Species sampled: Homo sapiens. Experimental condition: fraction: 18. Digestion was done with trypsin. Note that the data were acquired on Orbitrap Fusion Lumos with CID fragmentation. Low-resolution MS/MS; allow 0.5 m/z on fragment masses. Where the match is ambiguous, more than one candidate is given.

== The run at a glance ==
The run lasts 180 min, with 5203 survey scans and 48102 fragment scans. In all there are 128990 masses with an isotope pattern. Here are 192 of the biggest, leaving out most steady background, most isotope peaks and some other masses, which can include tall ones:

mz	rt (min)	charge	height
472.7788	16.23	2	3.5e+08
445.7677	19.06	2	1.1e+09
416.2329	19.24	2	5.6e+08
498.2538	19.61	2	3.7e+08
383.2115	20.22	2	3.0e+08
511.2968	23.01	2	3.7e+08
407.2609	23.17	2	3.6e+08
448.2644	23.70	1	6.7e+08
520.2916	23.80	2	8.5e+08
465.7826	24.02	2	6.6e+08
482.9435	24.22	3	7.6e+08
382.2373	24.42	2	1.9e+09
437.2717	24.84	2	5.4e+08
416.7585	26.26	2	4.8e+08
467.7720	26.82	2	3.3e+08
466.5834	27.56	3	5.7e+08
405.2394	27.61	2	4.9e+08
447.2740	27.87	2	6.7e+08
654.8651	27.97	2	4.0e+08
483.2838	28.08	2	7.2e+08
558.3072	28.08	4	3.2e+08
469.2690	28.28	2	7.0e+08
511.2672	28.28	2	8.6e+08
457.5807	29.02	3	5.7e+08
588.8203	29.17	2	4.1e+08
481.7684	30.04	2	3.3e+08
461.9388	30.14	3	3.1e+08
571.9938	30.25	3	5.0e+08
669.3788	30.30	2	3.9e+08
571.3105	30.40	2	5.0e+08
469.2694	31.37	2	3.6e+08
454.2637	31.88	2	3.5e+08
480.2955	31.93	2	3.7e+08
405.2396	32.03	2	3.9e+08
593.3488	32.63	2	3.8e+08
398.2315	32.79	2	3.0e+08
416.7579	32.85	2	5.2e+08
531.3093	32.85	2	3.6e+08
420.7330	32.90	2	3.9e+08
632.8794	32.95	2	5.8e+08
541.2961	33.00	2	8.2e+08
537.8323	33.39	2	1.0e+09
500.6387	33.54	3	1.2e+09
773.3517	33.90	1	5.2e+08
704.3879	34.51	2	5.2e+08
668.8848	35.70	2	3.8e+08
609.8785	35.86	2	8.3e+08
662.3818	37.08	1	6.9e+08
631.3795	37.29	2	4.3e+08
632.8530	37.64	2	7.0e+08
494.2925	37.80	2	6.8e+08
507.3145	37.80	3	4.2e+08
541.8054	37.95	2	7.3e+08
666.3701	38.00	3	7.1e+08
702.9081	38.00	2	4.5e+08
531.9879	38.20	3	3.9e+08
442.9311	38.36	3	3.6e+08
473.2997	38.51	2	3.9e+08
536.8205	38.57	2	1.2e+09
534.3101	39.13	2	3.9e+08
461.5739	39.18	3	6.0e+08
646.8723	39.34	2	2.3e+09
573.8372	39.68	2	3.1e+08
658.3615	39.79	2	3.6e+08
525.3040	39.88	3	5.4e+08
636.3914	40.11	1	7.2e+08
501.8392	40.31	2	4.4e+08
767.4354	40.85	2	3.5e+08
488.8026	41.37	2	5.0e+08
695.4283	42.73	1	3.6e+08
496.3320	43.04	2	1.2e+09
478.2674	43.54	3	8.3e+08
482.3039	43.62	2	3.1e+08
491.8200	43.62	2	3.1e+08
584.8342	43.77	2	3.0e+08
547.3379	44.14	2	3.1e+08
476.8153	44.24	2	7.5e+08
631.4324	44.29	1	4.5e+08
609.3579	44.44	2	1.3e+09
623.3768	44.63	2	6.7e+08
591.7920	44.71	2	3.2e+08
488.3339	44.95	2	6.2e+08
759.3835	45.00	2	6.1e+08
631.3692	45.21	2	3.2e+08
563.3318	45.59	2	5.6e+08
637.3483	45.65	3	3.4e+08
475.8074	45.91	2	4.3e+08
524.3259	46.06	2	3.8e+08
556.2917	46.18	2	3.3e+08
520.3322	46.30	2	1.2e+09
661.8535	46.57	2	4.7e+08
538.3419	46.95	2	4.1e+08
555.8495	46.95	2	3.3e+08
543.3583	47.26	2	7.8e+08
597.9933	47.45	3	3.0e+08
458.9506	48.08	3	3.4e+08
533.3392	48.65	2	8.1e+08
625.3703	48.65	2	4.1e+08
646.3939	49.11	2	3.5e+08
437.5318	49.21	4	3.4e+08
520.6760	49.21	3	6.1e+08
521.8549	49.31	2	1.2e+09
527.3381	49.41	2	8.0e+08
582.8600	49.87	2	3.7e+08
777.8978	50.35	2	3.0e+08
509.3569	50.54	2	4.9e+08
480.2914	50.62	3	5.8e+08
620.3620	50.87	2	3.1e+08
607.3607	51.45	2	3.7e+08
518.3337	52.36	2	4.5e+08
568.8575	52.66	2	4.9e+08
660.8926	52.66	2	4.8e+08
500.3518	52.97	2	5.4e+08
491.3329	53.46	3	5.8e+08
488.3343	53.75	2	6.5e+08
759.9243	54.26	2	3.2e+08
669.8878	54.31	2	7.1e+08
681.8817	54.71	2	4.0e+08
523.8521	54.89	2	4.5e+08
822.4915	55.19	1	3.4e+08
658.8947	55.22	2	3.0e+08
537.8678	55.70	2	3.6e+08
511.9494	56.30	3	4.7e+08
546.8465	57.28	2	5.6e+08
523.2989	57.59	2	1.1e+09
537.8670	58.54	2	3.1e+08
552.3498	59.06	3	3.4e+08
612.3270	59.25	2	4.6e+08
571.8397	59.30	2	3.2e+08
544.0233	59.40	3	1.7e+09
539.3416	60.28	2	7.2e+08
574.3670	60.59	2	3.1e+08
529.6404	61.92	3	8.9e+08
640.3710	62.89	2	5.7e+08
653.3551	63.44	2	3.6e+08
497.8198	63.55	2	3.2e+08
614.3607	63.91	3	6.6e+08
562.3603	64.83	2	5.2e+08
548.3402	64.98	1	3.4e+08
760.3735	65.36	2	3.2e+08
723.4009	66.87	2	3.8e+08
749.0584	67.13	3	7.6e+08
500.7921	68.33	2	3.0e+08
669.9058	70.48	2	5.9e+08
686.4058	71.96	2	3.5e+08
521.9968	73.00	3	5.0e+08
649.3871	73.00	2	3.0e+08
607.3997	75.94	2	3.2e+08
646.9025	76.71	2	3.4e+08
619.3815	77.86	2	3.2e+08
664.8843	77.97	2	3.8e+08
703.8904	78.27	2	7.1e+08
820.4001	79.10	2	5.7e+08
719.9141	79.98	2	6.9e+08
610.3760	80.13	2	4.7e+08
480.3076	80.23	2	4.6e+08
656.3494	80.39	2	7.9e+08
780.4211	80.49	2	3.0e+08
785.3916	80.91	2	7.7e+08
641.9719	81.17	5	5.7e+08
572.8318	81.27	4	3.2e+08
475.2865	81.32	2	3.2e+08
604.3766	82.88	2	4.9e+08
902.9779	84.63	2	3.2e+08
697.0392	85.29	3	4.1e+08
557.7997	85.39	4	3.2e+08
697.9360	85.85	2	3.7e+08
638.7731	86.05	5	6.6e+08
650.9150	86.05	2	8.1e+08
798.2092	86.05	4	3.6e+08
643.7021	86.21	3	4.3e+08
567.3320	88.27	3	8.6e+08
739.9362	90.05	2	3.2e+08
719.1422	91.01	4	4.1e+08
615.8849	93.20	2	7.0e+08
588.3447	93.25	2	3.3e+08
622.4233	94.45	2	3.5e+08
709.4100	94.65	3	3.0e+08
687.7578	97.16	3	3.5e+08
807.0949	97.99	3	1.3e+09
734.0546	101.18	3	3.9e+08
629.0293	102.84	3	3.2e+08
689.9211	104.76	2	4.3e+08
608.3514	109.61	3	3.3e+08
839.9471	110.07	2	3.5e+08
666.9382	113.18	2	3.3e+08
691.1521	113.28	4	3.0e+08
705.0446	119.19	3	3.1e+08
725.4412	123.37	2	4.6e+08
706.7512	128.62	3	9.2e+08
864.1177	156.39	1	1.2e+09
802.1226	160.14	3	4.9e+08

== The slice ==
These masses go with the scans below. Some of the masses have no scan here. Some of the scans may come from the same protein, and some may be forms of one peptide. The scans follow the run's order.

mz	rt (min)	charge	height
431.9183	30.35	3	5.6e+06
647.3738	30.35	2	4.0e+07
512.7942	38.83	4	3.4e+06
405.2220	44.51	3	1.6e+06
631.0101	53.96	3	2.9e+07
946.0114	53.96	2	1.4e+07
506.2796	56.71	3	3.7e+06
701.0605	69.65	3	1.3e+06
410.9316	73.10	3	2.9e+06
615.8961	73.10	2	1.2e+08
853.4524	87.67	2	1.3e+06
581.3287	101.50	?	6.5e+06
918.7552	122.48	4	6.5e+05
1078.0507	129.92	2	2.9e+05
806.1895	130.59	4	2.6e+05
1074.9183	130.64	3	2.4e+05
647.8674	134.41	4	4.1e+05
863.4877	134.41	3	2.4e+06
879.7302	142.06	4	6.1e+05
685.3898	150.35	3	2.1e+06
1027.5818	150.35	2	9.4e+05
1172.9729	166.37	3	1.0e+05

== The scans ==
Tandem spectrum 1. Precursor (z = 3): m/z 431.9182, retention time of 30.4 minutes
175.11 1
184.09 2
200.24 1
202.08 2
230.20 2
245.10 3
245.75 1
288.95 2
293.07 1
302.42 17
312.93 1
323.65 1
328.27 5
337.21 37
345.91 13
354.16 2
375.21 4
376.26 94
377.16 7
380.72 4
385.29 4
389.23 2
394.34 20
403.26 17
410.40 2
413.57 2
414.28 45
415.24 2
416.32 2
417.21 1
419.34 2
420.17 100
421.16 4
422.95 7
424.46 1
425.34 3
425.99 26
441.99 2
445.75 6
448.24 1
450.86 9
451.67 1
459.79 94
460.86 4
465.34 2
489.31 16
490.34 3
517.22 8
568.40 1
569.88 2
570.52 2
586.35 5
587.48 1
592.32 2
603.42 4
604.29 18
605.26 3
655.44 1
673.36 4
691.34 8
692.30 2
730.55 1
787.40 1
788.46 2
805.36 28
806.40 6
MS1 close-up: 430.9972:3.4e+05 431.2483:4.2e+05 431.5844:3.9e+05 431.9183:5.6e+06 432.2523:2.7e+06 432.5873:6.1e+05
Assignments: 376.26 y1 +K[+229.1629] | 603.42 y3 +NL | 345.91 y4²⁺ +S | 389.23 y5²⁺ +S | 517.22 b3 +[+229.1629]-SEA | 604.29 b4 +S | 691.34 b5 +S | 805.36 b6 +N | 403.26 b6²⁺ | 459.79 b7²⁺ +L | 394.34 b6-H2O²⁺ | 450.86 b7-H2O²⁺ | 302.42 y3²⁺ or b4²⁺ | 489.31 y2 or a3 | 425.99 precursor-H2O³⁺ | 377.16 y1 13C | 605.26 b4 13C | 692.30 b5 13C | 806.40 b6 13C
ID: [+229.1629]-SEASSNLK[+229.1629]
Reliability: confident, 99%
Source protein: Inverted formin-2 (INF2, Q27J81)

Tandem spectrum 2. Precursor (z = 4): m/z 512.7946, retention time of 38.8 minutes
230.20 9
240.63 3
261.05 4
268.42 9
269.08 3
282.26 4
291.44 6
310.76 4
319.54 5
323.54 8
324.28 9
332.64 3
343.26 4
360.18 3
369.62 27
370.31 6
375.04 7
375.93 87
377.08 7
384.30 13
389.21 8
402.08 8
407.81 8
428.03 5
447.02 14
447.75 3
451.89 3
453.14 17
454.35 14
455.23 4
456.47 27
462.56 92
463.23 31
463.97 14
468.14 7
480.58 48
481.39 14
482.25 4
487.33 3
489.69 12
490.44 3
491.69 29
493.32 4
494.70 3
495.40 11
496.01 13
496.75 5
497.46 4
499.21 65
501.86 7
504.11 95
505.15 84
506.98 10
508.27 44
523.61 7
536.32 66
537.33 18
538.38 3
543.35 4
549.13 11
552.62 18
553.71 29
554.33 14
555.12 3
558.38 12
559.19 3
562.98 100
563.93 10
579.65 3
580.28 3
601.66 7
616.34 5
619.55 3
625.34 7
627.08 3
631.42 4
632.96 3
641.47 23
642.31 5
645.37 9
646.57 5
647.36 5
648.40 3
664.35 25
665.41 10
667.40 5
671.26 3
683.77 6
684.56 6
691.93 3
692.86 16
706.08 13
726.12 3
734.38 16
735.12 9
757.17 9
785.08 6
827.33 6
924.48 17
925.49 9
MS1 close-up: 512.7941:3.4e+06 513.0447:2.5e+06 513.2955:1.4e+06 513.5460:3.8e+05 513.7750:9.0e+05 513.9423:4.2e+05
Assignments: 536.32 y2 +C[+57.0215]K[+229.1629] | 664.35 y3 +Q | 827.33 y4 +Y | 924.48 y5 +P | 463.23 y5²⁺ | 641.47 y6²⁺ +K[+229.1629] | 706.08 y7²⁺ +E | 734.38 y8²⁺ +G | 343.26 b1 +[+229.1629]-I | 384.30 b5²⁺ | 562.98 b6²⁺ +K[+229.1629] | 375.93 b6³⁺ | 692.86 b8²⁺ +PY | 757.17 b9²⁺ +Q | 508.27 precursor-H2O⁴⁺ | 537.33 y2 13C | 665.41 y3 13C | 925.49 y5 13C
ID: [+229.1629]-IHTGEK[+229.1629]PYQC[+57.0215]K[+229.1629]
Reliability: likely, 80%
Close rivals: [+229.1629]-LHTGEK[+229.1629]PYQC[+57.0215]K[+229.1629] (unlikely, 15%)
The sequence fits with Ile and with Leu.
Source protein: Zinc finger protein 621 (ZNF621, Q6ZSS3) (or a close relative)

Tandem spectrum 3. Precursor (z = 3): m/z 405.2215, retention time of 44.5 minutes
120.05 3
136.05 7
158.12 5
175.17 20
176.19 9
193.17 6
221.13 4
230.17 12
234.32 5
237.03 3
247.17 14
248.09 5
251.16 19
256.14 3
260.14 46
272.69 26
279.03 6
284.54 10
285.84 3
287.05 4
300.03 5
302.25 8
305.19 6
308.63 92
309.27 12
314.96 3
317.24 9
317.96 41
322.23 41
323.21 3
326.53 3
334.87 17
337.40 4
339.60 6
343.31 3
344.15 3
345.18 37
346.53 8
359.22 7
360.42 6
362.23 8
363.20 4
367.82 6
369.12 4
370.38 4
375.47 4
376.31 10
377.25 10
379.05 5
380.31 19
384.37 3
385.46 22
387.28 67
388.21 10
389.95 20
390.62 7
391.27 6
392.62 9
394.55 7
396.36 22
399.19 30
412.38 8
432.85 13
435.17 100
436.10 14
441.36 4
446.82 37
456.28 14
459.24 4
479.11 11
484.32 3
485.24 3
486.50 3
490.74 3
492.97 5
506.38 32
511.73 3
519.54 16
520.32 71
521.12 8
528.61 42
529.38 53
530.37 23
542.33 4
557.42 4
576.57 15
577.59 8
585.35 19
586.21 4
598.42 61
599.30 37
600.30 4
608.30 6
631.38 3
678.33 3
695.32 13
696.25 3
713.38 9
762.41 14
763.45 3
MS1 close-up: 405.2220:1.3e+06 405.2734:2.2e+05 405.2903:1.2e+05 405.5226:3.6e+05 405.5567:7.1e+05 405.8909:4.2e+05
Assignments: 175.17 y1 +R | 322.23 y2 +F | 598.42 y4 +YL | 713.38 y5 +D | 345.18 b1 +[+229.1629]-D | 251.16 b2²⁺ +R | 308.63 b3²⁺ +D | 446.82 b5²⁺ +YL | 520.32 b6²⁺ +F | 158.12 y1-NH3 | 305.19 y2-NH3 | 484.32 b2-NH3 | 317.24 a1 | 435.17 y6²⁺ or y3 | 399.19 precursor-H2O³⁺ | 120.05 immonium F | 136.05 immonium Y
ID: [+229.1629]-DRDYLFR
Reliability: confident, 99%
Source protein: Methionine synthase reductase (MTRR, Q9UBK8)

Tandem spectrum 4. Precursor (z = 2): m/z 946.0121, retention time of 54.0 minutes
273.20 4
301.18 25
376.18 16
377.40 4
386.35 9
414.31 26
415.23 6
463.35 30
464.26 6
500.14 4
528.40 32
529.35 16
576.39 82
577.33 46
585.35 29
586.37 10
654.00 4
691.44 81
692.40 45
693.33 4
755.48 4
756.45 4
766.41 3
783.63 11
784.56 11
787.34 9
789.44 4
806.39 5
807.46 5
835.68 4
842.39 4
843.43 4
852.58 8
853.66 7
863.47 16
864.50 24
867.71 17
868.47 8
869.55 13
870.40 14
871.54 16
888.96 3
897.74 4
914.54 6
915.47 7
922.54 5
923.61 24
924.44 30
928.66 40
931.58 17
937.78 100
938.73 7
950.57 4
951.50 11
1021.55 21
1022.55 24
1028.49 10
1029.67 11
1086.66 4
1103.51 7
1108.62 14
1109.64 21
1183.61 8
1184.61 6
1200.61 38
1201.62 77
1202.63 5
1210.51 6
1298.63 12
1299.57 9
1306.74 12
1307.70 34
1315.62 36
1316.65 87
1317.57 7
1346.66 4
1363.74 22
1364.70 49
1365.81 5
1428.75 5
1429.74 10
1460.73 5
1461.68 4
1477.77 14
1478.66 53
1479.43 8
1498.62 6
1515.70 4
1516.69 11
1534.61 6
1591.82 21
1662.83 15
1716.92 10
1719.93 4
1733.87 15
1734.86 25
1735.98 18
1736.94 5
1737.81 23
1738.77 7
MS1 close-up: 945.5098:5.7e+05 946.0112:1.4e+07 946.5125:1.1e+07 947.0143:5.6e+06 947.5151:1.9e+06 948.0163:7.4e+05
Assignments: 376.18 y1 +K[+229.1629] | 463.35 y2 +S | 576.39 y3 +I | 691.44 y4 +D | 806.39 y5 +D | 863.47 y6 +G | 950.57 y7 +S | 1021.55 y8 +A | 1108.62 y9 +S | 1306.74 y11 +PT | 654.00 y11²⁺ | 1363.74 y12 +G | 1477.77 y13 +N | 301.18 b1 +[+229.1629]-A | 414.31 b2 +I | 528.40 b3 +N | 585.35 b4 +G | 783.63 b6 +PT | 870.40 b7 +S | 1028.49 b9 +AS | 1200.61 b11 +GD | 1315.62 b12 +D | 1428.75 b13 +I | 1515.70 b14 +S | 789.44 y5-NH3 | 1346.66 y12-NH3 | 1460.73 y13-NH3 | 766.41 b6-NH3 | 852.58 b7-H2O | 923.61 b8-H2O | 1183.61 b11-NH3 | 1298.63 b12-NH3 | 273.20 a1 | 386.35 a2 | 755.48 a6 | 415.23 b2 13C | 464.26 y2 13C | 586.37 b4 13C | 692.40 y4 13C | 1184.61 b11-NH3 13C | 1299.57 b12-NH3 13C | 1461.68 y13-NH3 13C
ID: [+229.1629]-AINGPTSASGDDISK[+229.1629]
Reliability: confident, 99%
Source protein: RNA-binding protein FXR1 (FXR1, P51114)

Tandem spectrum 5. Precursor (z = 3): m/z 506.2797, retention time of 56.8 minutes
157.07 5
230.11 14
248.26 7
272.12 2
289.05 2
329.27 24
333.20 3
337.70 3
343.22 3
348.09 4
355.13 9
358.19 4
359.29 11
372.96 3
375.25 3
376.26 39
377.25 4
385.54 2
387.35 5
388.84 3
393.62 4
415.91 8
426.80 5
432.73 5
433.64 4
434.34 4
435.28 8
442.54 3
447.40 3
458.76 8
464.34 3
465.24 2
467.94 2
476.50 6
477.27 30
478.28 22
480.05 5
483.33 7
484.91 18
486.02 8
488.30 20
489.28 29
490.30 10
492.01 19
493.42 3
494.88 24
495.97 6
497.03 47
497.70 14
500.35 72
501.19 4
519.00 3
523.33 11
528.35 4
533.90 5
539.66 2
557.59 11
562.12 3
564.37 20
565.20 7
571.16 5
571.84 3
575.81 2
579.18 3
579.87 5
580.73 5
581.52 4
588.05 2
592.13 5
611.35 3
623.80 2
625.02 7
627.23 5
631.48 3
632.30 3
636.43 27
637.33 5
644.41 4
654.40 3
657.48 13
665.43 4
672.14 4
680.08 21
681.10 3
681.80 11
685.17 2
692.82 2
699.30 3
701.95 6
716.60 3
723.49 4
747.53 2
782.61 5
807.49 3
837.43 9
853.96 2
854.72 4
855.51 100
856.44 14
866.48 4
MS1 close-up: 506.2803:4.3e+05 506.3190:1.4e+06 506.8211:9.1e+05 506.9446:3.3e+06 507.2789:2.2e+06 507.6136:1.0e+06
Assignments: -
ID: not identified

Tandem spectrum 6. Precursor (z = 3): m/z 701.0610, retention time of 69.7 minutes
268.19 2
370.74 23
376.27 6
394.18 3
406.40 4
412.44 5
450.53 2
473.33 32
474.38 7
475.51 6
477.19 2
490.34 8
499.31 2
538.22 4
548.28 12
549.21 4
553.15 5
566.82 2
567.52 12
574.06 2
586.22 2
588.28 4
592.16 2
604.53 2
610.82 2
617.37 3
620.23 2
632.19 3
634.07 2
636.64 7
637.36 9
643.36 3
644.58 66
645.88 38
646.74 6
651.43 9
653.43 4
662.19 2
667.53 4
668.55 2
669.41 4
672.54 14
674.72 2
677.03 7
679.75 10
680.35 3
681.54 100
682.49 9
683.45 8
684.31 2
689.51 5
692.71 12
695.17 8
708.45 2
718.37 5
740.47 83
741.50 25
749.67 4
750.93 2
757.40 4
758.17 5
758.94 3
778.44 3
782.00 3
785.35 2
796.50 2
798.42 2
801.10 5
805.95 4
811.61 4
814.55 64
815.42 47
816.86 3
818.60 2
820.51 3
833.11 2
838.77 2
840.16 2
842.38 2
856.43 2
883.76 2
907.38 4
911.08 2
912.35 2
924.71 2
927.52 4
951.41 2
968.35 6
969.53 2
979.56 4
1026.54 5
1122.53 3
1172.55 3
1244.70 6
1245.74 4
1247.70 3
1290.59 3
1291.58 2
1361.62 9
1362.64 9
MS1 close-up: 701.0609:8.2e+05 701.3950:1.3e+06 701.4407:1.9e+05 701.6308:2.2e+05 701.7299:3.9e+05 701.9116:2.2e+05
Assignments: 376.27 y1 +K[+229.1629] | 473.33 y2 +P | 643.36 y4 +GL | 740.47 y5 +P | 370.74 y5²⁺ | 811.61 y6 +A | 979.56 y8 +PA | 567.52 y10²⁺ +PG | 644.58 y12²⁺ +PG | 757.40 y14²⁺ +PE | 801.10 y15²⁺ +S | 588.28 b4 | 814.55 b6 +PE | 968.35 b8 +PG | 1122.53 b10 +PG | 1290.59 b12 +PA | 645.88 b12²⁺ | 1361.62 b13 +A | 681.54 b13²⁺ | 672.54 b13-H2O²⁺ | 695.17 precursor-H2O³⁺ | 474.38 y2 13C | 741.50 y5 13C | 969.53 b8 13C | 1291.58 b12 13C | 1362.64 b13 13C
ID: [+229.1629]-AEASPEPGPGPAAPGLPK[+229.1629]
Reliability: confident, 99%
Source protein: SH2B adapter protein 3 (SH2B3, Q9UQQ2)

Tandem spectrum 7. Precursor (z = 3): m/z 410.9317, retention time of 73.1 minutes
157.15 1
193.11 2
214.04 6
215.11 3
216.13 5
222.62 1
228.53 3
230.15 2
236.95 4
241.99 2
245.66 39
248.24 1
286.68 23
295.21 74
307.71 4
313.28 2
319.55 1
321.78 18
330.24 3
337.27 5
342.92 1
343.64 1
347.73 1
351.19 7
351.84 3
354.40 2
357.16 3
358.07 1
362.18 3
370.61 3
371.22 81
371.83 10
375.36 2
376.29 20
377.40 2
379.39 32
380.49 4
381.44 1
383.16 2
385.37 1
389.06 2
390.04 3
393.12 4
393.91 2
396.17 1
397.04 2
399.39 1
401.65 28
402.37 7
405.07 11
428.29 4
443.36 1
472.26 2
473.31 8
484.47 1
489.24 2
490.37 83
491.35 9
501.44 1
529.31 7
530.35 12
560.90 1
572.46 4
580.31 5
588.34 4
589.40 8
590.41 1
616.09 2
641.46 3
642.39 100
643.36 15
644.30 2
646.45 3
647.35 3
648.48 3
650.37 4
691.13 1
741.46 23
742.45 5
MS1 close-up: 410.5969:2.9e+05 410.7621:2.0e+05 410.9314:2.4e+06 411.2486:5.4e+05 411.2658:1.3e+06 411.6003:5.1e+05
Assignments: 376.29 y1 +K[+229.1629] | 490.37 y2 +N | 245.66 y2²⁺ | 589.40 y3 +V | 295.21 y3²⁺ | 351.84 y4²⁺ +I | 472.26 b2 +[+229.1629]-LE | 529.31 b3 +G | 642.39 b4 +I | 321.78 b4²⁺ | 741.46 b5 +V | 371.22 b5²⁺ | 428.29 b6²⁺ +N | 473.31 y2-NH3 | 405.07 precursor-H2O³⁺ | 377.40 y1 13C | 491.35 y2 13C | 590.41 y3 13C | 643.36 b4 13C
ID: [+229.1629]-LEGIVNK[+229.1629]
Reliability: probable, 90%
Source protein: 26S proteasome non-ATPase regulatory subunit 1 (PSMD1, Q99460)

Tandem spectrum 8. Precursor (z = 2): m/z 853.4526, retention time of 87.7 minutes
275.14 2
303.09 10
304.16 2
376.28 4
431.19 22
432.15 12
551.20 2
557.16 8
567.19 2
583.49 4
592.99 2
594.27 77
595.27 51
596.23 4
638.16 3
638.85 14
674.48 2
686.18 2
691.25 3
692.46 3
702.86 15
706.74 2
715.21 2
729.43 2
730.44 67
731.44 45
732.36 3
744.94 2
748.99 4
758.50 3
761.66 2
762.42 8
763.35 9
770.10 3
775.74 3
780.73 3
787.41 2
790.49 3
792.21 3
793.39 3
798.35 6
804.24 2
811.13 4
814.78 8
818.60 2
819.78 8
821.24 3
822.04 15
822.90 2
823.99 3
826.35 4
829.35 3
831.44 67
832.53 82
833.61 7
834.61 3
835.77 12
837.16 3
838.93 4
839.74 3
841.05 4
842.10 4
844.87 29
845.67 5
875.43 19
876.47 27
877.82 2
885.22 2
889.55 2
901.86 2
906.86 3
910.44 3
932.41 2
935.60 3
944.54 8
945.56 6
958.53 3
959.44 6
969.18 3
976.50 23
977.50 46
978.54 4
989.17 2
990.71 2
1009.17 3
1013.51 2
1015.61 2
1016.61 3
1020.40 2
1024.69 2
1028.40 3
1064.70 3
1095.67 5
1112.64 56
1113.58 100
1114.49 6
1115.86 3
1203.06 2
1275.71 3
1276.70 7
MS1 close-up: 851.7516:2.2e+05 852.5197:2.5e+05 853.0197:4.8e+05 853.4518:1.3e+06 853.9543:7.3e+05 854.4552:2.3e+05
Assignments: 376.28 y1 +K[+229.1629] | 730.44 y4 +PEQ | 831.44 y5 +T | 944.54 y6 +L | 1015.61 y7 +A | 1112.64 y8 +P | 557.16 y8²⁺ | 1275.71 y9 +Y | 638.85 y9²⁺ | 702.86 y10²⁺ +Q | 303.09 b2 +[+42.0106]-PY | 431.19 b3 +Q | 594.27 b4 +Y | 691.25 b5 +P | 762.42 b6 +A | 875.43 b7 +L | 976.50 b8 +T | 1095.67 y8-NH3 | 958.53 b8-H2O | 959.44 b8-NH3 | 275.14 a2 | 945.56 y6 13C
ID: [+42.0106]-PYQYPALTPEQK[+229.1629]
Reliability: confident, 99%
Source protein: Fructose-bisphosphate aldolase A (ALDOA, P04075)

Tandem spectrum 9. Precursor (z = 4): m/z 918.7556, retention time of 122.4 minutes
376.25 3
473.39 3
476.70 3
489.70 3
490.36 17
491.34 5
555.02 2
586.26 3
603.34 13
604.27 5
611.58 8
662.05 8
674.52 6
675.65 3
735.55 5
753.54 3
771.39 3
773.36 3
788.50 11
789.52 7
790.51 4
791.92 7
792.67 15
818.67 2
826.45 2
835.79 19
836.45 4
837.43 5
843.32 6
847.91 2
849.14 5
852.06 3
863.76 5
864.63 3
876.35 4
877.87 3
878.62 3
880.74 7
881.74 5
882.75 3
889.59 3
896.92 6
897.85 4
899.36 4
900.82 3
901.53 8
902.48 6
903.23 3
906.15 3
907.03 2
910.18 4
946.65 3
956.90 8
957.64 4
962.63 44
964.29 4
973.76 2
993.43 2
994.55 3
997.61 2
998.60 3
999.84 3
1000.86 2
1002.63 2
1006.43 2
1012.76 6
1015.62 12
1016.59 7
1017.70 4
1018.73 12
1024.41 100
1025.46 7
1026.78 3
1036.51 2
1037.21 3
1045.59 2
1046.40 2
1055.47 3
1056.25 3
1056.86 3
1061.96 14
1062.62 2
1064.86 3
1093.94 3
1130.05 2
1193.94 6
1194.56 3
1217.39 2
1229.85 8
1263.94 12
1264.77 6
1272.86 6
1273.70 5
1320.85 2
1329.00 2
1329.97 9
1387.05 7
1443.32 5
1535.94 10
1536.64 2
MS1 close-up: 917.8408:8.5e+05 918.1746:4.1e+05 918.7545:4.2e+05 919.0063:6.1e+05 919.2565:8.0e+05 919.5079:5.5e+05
Assignments: 376.25 y1 +K[+229.1629] | 490.36 y2 +N | 603.34 y3 +I | 674.52 y4 +A | 788.50 y5 +N | 901.53 y6 +L | 1015.62 y7 +N | 1045.59 y18²⁺ | 611.58 b10²⁺ | 835.79 b14²⁺ | 997.61 y7-H2O | 998.60 y7-NH3 | 1263.94 b23-H2O²⁺ | 491.34 y2 13C | 604.27 y3 13C | 675.65 y4 13C | 789.52 y5 13C | 1016.59 y7 13C
ID: [+229.1629]-RTVPPAVTGITFLSGGQSEEEASINLNAINK[+229.1629]
Reliability: confident, 99%
Source protein: Fructose-bisphosphate aldolase A (ALDOA, P04075)

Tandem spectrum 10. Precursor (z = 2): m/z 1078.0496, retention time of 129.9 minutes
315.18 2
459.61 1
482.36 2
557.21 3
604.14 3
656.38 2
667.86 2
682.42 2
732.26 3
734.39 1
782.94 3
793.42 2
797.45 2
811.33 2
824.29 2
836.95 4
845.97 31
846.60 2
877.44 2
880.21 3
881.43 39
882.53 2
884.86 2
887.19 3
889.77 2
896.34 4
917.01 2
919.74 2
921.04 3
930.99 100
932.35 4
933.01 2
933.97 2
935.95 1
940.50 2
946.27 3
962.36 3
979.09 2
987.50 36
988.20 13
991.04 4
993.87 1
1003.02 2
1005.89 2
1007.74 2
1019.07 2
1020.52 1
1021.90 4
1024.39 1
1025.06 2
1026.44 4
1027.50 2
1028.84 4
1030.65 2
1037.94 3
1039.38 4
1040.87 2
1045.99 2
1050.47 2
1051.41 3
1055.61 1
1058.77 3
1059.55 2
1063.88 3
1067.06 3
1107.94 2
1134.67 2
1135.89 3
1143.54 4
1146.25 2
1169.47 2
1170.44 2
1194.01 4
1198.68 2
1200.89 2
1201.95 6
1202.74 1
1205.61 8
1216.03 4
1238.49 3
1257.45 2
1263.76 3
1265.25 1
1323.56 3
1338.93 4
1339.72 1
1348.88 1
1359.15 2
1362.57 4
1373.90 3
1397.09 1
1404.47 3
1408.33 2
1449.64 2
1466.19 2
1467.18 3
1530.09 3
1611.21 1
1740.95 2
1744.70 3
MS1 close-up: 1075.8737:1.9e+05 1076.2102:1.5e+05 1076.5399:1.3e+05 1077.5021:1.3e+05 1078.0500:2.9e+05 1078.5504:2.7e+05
Assignments: -
ID: no confident match

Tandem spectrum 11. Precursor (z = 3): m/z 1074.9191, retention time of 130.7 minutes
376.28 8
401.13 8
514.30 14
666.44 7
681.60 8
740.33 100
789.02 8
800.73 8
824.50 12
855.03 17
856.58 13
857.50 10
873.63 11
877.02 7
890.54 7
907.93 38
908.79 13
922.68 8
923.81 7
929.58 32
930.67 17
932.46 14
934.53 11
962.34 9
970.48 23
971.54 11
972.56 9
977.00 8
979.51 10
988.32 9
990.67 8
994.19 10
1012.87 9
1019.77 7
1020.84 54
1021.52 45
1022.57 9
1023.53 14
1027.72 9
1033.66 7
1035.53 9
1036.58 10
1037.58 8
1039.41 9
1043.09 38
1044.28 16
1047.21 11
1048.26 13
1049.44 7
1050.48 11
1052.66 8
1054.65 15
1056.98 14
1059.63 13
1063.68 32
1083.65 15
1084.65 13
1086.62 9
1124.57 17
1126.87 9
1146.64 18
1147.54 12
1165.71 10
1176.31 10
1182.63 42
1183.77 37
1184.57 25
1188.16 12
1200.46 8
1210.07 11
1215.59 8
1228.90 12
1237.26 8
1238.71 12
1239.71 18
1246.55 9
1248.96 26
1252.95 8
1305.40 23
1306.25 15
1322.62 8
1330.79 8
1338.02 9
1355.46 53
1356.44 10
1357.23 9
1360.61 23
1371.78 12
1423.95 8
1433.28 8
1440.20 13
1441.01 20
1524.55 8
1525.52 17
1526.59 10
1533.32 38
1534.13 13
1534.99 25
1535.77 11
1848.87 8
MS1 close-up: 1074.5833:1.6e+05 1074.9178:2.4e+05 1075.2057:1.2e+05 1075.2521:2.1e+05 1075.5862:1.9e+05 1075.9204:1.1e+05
Assignments: 376.28 y1 +K[+229.1629] | 929.58 y7 | 666.44 y10²⁺ +VFR | 740.33 y11²⁺ +F | 907.93 y14²⁺ +GYD | 1020.84 y16²⁺ +PE | 1126.87 y18²⁺ +IV | 1305.40 y21²⁺ +NEN | 1440.20 y24²⁺ +GIV | 401.13 b2 +[+229.1629]-NG | 514.30 b3 +I | 856.58 b6 +VNE | 970.48 b7 +N | 1083.65 b8 +I | 1182.63 b9 +V | 1423.95 b24²⁺ | 1215.59 y9-NH3 | 1165.71 b9-NH3 | 930.67 y7 13C | 971.54 b7 13C | 1084.65 b8 13C
ID: [+229.1629]-NGIVNENIVPEGYDFVFRPISANAK[+229.1629] isolated at M+1
Reliability: probable, 95%
Source protein: Intermembrane lipid transfer protein VPS13A (VPS13A, Q96RL7)

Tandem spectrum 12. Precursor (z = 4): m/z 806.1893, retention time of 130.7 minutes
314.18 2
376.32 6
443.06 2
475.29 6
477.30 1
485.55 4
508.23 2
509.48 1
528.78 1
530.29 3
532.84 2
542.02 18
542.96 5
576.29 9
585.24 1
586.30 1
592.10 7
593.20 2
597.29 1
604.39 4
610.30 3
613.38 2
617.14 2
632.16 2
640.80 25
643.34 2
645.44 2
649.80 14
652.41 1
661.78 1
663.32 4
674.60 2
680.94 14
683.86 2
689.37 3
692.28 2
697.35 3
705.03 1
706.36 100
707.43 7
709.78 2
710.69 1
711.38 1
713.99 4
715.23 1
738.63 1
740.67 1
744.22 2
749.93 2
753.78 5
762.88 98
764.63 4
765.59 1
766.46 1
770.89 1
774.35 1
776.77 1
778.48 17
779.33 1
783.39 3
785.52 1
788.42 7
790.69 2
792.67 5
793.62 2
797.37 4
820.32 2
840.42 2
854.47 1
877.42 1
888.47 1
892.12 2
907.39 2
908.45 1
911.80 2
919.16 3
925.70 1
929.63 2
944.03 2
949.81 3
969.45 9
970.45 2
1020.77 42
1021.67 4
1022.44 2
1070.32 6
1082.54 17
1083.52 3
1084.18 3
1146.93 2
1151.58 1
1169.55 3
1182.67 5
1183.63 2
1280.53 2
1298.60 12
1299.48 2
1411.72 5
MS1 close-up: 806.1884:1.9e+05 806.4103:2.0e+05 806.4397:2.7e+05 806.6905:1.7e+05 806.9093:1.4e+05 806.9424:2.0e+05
Assignments: 376.32 y1 +K[+229.1629] | 929.63 y7 | 797.37 y12²⁺ | 1020.77 y16²⁺ | 680.94 y16³⁺ | 1070.32 y17²⁺ +V | 613.38 b4 | 1182.67 b9 | 640.80 b10²⁺ +P
ID: [+229.1629]-NGIVNENIVPEGYDFVFRPISANAK[+229.1629]
Reliability: confident, 99%
Source protein: Intermembrane lipid transfer protein VPS13A (VPS13A, Q96RL7)

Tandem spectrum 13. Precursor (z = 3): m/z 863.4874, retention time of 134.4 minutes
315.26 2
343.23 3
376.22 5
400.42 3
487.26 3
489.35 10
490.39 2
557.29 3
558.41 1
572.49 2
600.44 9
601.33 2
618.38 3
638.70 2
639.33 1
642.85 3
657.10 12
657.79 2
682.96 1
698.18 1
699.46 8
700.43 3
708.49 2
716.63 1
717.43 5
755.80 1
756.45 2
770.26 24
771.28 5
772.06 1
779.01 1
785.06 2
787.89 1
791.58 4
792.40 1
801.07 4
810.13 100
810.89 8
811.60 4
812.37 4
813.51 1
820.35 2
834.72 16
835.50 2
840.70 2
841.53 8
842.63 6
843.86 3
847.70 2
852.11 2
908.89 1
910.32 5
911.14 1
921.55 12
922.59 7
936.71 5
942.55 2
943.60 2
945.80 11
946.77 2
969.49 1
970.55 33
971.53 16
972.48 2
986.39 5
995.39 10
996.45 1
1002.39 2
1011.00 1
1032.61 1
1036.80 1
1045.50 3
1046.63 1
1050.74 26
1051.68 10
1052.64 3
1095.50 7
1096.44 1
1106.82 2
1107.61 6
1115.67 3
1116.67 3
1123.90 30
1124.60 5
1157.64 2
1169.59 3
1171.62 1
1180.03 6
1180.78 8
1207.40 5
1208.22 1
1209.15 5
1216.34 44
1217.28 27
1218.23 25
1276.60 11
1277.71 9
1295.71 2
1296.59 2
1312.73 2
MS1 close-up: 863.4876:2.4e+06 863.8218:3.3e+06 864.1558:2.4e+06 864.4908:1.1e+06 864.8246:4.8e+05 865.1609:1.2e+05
Assignments: 376.22 y1 +K[+229.1629] | 489.35 y2 +L | 618.38 y3 +E | 717.43 y4 +V | 921.55 y6 +GF | 1276.60 y9 +PEE | 810.13 y11²⁺ +WR | 945.80 y14²⁺ +AAE | 995.39 y15²⁺ +V | 1123.90 y18²⁺ +GSL | 343.23 b1 +[+229.1629]-L | 487.26 b3 +GS | 600.44 b4 +L | 699.46 b5 +V | 841.53 b7 +AA | 970.55 b8 +E | 657.10 b10²⁺ +WR | 770.26 b12²⁺ +PE | 834.72 b13²⁺ +E | 942.55 a8 | 1050.74 b17²⁺ or y7 | 490.39 y2 13C | 922.59 y6 13C | 971.53 b8 13C | 1277.71 y9 13C
ID: [+229.1629]-LGSLVAAEWRPEEGFVELK[+229.1629]
Reliability: confident, 99%
Source protein: tRNA-splicing endonuclease subunit Sen54 (TSEN54, Q7Z6J9)

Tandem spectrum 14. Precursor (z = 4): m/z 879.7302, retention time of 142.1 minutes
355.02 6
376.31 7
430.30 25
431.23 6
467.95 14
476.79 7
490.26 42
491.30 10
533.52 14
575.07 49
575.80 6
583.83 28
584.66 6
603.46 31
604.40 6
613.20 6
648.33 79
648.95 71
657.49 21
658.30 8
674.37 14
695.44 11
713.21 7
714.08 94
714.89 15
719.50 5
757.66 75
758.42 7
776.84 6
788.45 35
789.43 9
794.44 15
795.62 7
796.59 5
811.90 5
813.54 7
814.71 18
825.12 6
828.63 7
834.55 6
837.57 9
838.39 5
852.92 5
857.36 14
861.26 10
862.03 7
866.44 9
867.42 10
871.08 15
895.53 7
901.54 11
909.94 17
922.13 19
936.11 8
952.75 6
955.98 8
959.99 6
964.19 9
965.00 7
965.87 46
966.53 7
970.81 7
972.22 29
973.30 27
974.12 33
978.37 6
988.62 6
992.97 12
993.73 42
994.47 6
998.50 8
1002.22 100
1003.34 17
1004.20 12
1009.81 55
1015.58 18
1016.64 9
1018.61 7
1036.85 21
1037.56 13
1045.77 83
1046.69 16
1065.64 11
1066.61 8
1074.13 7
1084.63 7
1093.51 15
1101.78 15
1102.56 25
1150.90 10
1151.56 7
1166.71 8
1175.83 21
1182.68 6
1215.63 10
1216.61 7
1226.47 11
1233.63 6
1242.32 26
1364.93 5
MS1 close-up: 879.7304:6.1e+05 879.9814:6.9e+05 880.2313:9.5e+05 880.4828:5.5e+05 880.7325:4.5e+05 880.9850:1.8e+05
Against scan 9, the neutral mass is about 156.10 Da lighter. Recurring here: that scan's y1, y2, y3, y4, y5, y6, y7 and y18²⁺. Shifted by that mass, divided by the ion's charge: scan 9's b14²⁺ to 757.66 (b13²⁺ here).
Assignments: 376.31 y1 +K[+229.1629] | 490.26 y2 +N | 603.46 y3 +I | 674.37 y4 +A | 788.45 y5 +N | 901.54 y6 +L | 1015.58 y7 +N | 1215.63 y9 +SI | 837.57 y13²⁺ | 1002.22 y17²⁺ | 1045.77 y18²⁺ +S | 1102.56 y19²⁺ +L | 1175.83 y20²⁺ +F | 1226.47 y21²⁺ +T | 430.30 b2 +[+229.1629]-TV | 695.44 b5 +PPA | 794.44 b6 +V | 895.53 b7 +T | 952.75 b8 +G | 1065.64 b9 +I | 1166.71 b10 +T | 714.08 b12²⁺ +FL | 757.66 b13²⁺ +S | 814.71 b15²⁺ +GG | 922.13 b17²⁺ +QS | 1364.93 b25²⁺ | 1242.32 b23-H2O²⁺ | 657.49 y4-NH3 or b11²⁺ | 431.23 b2 13C | 491.30 y2 13C | 604.40 y3 13C | 789.43 y5 13C | 795.62 b6 13C | 1016.64 y7 13C | 1066.61 b9 13C | 1216.61 y9 13C
ID: [+229.1629]-TVPPAVTGITFLSGGQSEEEASINLNAINK[+229.1629]
Reliability: confident, 99%
Source protein: Fructose-bisphosphate aldolase A (ALDOA, P04075)

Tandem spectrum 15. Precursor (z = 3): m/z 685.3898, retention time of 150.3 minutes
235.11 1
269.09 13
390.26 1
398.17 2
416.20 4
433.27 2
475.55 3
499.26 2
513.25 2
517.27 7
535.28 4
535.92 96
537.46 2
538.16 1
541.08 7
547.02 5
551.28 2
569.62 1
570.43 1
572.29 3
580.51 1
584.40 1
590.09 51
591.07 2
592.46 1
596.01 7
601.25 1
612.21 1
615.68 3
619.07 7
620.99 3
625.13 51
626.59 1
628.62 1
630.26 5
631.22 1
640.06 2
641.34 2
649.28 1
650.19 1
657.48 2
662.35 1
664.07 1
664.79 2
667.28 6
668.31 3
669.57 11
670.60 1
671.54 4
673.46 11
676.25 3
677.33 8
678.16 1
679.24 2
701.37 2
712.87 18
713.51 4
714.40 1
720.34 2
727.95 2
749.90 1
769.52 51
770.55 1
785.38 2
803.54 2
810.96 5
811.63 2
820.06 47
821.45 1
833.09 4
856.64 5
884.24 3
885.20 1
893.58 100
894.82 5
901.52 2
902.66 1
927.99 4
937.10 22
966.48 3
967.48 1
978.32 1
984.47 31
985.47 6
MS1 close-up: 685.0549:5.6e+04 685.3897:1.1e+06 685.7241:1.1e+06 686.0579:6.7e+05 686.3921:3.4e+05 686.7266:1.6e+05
Assignments: 269.09 y2 +SY | 416.20 y3 +F | 517.27 y4 +T | 630.26 y5 +L | 984.47 y8 +PWA | 671.54 y9²⁺ +K[+229.1629] | 833.09 y12²⁺ +PLL | 535.92 b5²⁺ | 677.33 b7²⁺ +PW | 712.87 b8²⁺ +A | 769.52 b9²⁺ +L | 820.06 b10²⁺ +T | 893.58 b11²⁺ +F | 937.10 b12²⁺ +S | 398.17 y3-H2O | 499.26 y4-H2O | 572.29 a3 | 631.22 y5 13C | 985.47 y8 13C
ID: [+229.1629]-C[+57.0215]PLLK[+229.1629]PWALTFSY
Reliability: confident, 99%
Source protein: Fructose-bisphosphate aldolase A (ALDOA, P04075)

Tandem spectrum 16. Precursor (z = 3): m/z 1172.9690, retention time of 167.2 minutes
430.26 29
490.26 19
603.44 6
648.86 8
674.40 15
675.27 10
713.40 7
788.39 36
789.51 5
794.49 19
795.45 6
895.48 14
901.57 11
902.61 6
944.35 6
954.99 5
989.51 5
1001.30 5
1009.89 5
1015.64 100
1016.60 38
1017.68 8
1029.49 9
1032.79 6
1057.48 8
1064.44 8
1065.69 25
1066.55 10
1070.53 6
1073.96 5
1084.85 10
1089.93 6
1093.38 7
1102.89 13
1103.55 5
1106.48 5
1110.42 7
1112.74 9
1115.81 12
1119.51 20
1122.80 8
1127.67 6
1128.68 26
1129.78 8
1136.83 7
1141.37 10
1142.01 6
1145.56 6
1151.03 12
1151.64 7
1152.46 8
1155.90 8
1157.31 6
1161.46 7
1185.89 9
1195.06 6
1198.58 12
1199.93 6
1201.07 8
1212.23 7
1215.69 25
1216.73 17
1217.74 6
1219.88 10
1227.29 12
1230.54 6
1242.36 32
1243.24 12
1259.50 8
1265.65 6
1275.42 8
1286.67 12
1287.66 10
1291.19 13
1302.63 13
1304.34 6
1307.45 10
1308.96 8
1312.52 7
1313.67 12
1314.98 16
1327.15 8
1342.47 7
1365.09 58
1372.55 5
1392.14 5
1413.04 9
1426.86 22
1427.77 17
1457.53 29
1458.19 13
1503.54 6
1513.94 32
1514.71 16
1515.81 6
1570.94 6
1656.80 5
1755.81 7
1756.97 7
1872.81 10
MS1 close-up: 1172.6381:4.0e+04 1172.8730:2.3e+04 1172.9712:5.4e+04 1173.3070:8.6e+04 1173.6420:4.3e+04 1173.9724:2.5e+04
Assignments: 490.26 y2 +NK[+229.1629] | 603.44 y3 +I | 674.40 y4 +A | 788.39 y5 +N | 901.57 y6 +L | 1015.64 y7 +N | 1128.68 y8 +I | 1215.69 y9 +S | 1286.67 y10 +A | 1102.89 y19²⁺ | 430.26 b2 +[+229.1629]-TV | 794.49 b6 | 895.48 b7 +T | 1065.69 b9 +GI | 1313.67 b11 +TF | 1426.86 b12 +L | 1513.94 b13 +S | 1570.94 b14 +G | 1756.97 b16 +GQ[+0.9840] | 1151.64 b21²⁺ | 1195.06 b22²⁺ +S | 1365.09 b25²⁺ +INL | 1458.19 b27²⁺ +NA | 1198.58 y9-NH3 | 1656.80 y13-NH3 | 1302.63 y23-H2O²⁺ | 789.51 y5 13C | 795.45 b6 13C | 902.61 y6 13C | 1016.60 y7 13C | 1066.55 b9 13C | 1129.78 y8 13C | 1216.73 y9 13C | 1287.66 y10 13C | 1427.77 b12 13C
ID: [+229.1629]-TVPPAVTGITFLSGGQ[+0.9840]SEEEASINLNAINK[+229.1629]
Reliability: possible, 45%
Close rivals: [+229.1629]-TVPPAVTGITFLSGGQSEEEASINLNAINK[+229.1629] isolated at M+1 (unlikely, 20%); [+229.1629]-TVPPAVTGITFLSGGQSEEEASIN[+0.9840]LNAINK[+229.1629] (unlikely, 10%)
Source protein: Fructose-bisphosphate aldolase A (ALDOA, P04075), if the peptide is right

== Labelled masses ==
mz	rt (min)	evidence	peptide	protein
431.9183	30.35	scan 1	[+229.1629]-SEASSNLK[+229.1629]	INF2
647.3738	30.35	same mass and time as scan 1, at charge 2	[+229.1629]-SEASSNLK[+229.1629]	INF2
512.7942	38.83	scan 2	[+229.1629]-IHTGEK[+229.1629]PYQC[+57.0215]K[+229.1629] (I or L uncertain)	ZNF621 (or a close relative)
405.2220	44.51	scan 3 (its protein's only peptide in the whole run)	[+229.1629]-DRDYLFR	MTRR (rests on one peptide)
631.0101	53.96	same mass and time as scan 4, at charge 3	[+229.1629]-AINGPTSASGDDISK[+229.1629]	FXR1
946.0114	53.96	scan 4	[+229.1629]-AINGPTSASGDDISK[+229.1629]	FXR1
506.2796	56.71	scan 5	not assigned	-
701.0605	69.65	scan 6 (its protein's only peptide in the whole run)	[+229.1629]-AEASPEPGPGPAAPGLPK[+229.1629]	SH2B3 (rests on one peptide)
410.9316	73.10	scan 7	[+229.1629]-LEGIVNK[+229.1629]	PSMD1
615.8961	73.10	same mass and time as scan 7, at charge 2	[+229.1629]-LEGIVNK[+229.1629]	PSMD1
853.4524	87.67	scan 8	[+42.0106]-PYQYPALTPEQK[+229.1629]	ALDOA
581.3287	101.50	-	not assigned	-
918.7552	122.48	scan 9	[+229.1629]-RTVPPAVTGITFLSGGQSEEEASINLNAINK[+229.1629]	ALDOA
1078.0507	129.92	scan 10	not assigned	-
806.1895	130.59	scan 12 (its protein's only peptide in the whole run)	[+229.1629]-NGIVNENIVPEGYDFVFRPISANAK[+229.1629]	VPS13A (rests on one peptide)
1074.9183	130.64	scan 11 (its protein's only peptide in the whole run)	[+229.1629]-NGIVNENIVPEGYDFVFRPISANAK[+229.1629] isolated at M+1	VPS13A (rests on one peptide)
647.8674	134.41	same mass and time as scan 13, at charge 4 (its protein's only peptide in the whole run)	[+229.1629]-LGSLVAAEWRPEEGFVELK[+229.1629]	TSEN54 (rests on one peptide)
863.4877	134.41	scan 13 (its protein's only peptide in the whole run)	[+229.1629]-LGSLVAAEWRPEEGFVELK[+229.1629]	TSEN54 (rests on one peptide)
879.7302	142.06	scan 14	[+229.1629]-TVPPAVTGITFLSGGQSEEEASINLNAINK[+229.1629]	ALDOA
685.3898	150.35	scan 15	[+229.1629]-C[+57.0215]PLLK[+229.1629]PWALTFSY	ALDOA
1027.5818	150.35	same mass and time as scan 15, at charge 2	[+229.1629]-C[+57.0215]PLLK[+229.1629]PWALTFSY	ALDOA
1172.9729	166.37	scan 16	[+229.1629]-TVPPAVTGITFLSGGQ[+0.9840]SEEEASINLNAINK[+229.1629] (only a guess)	ALDOA, if the peptide is right

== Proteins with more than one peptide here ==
- Scans 8, 9, 14 and 15: 4 peptides of Fructose-bisphosphate aldolase A (ALDOA, P04075). These scans cover residues 2-13 and 259-302 of its 364 residues. Scan 16 may belong here too.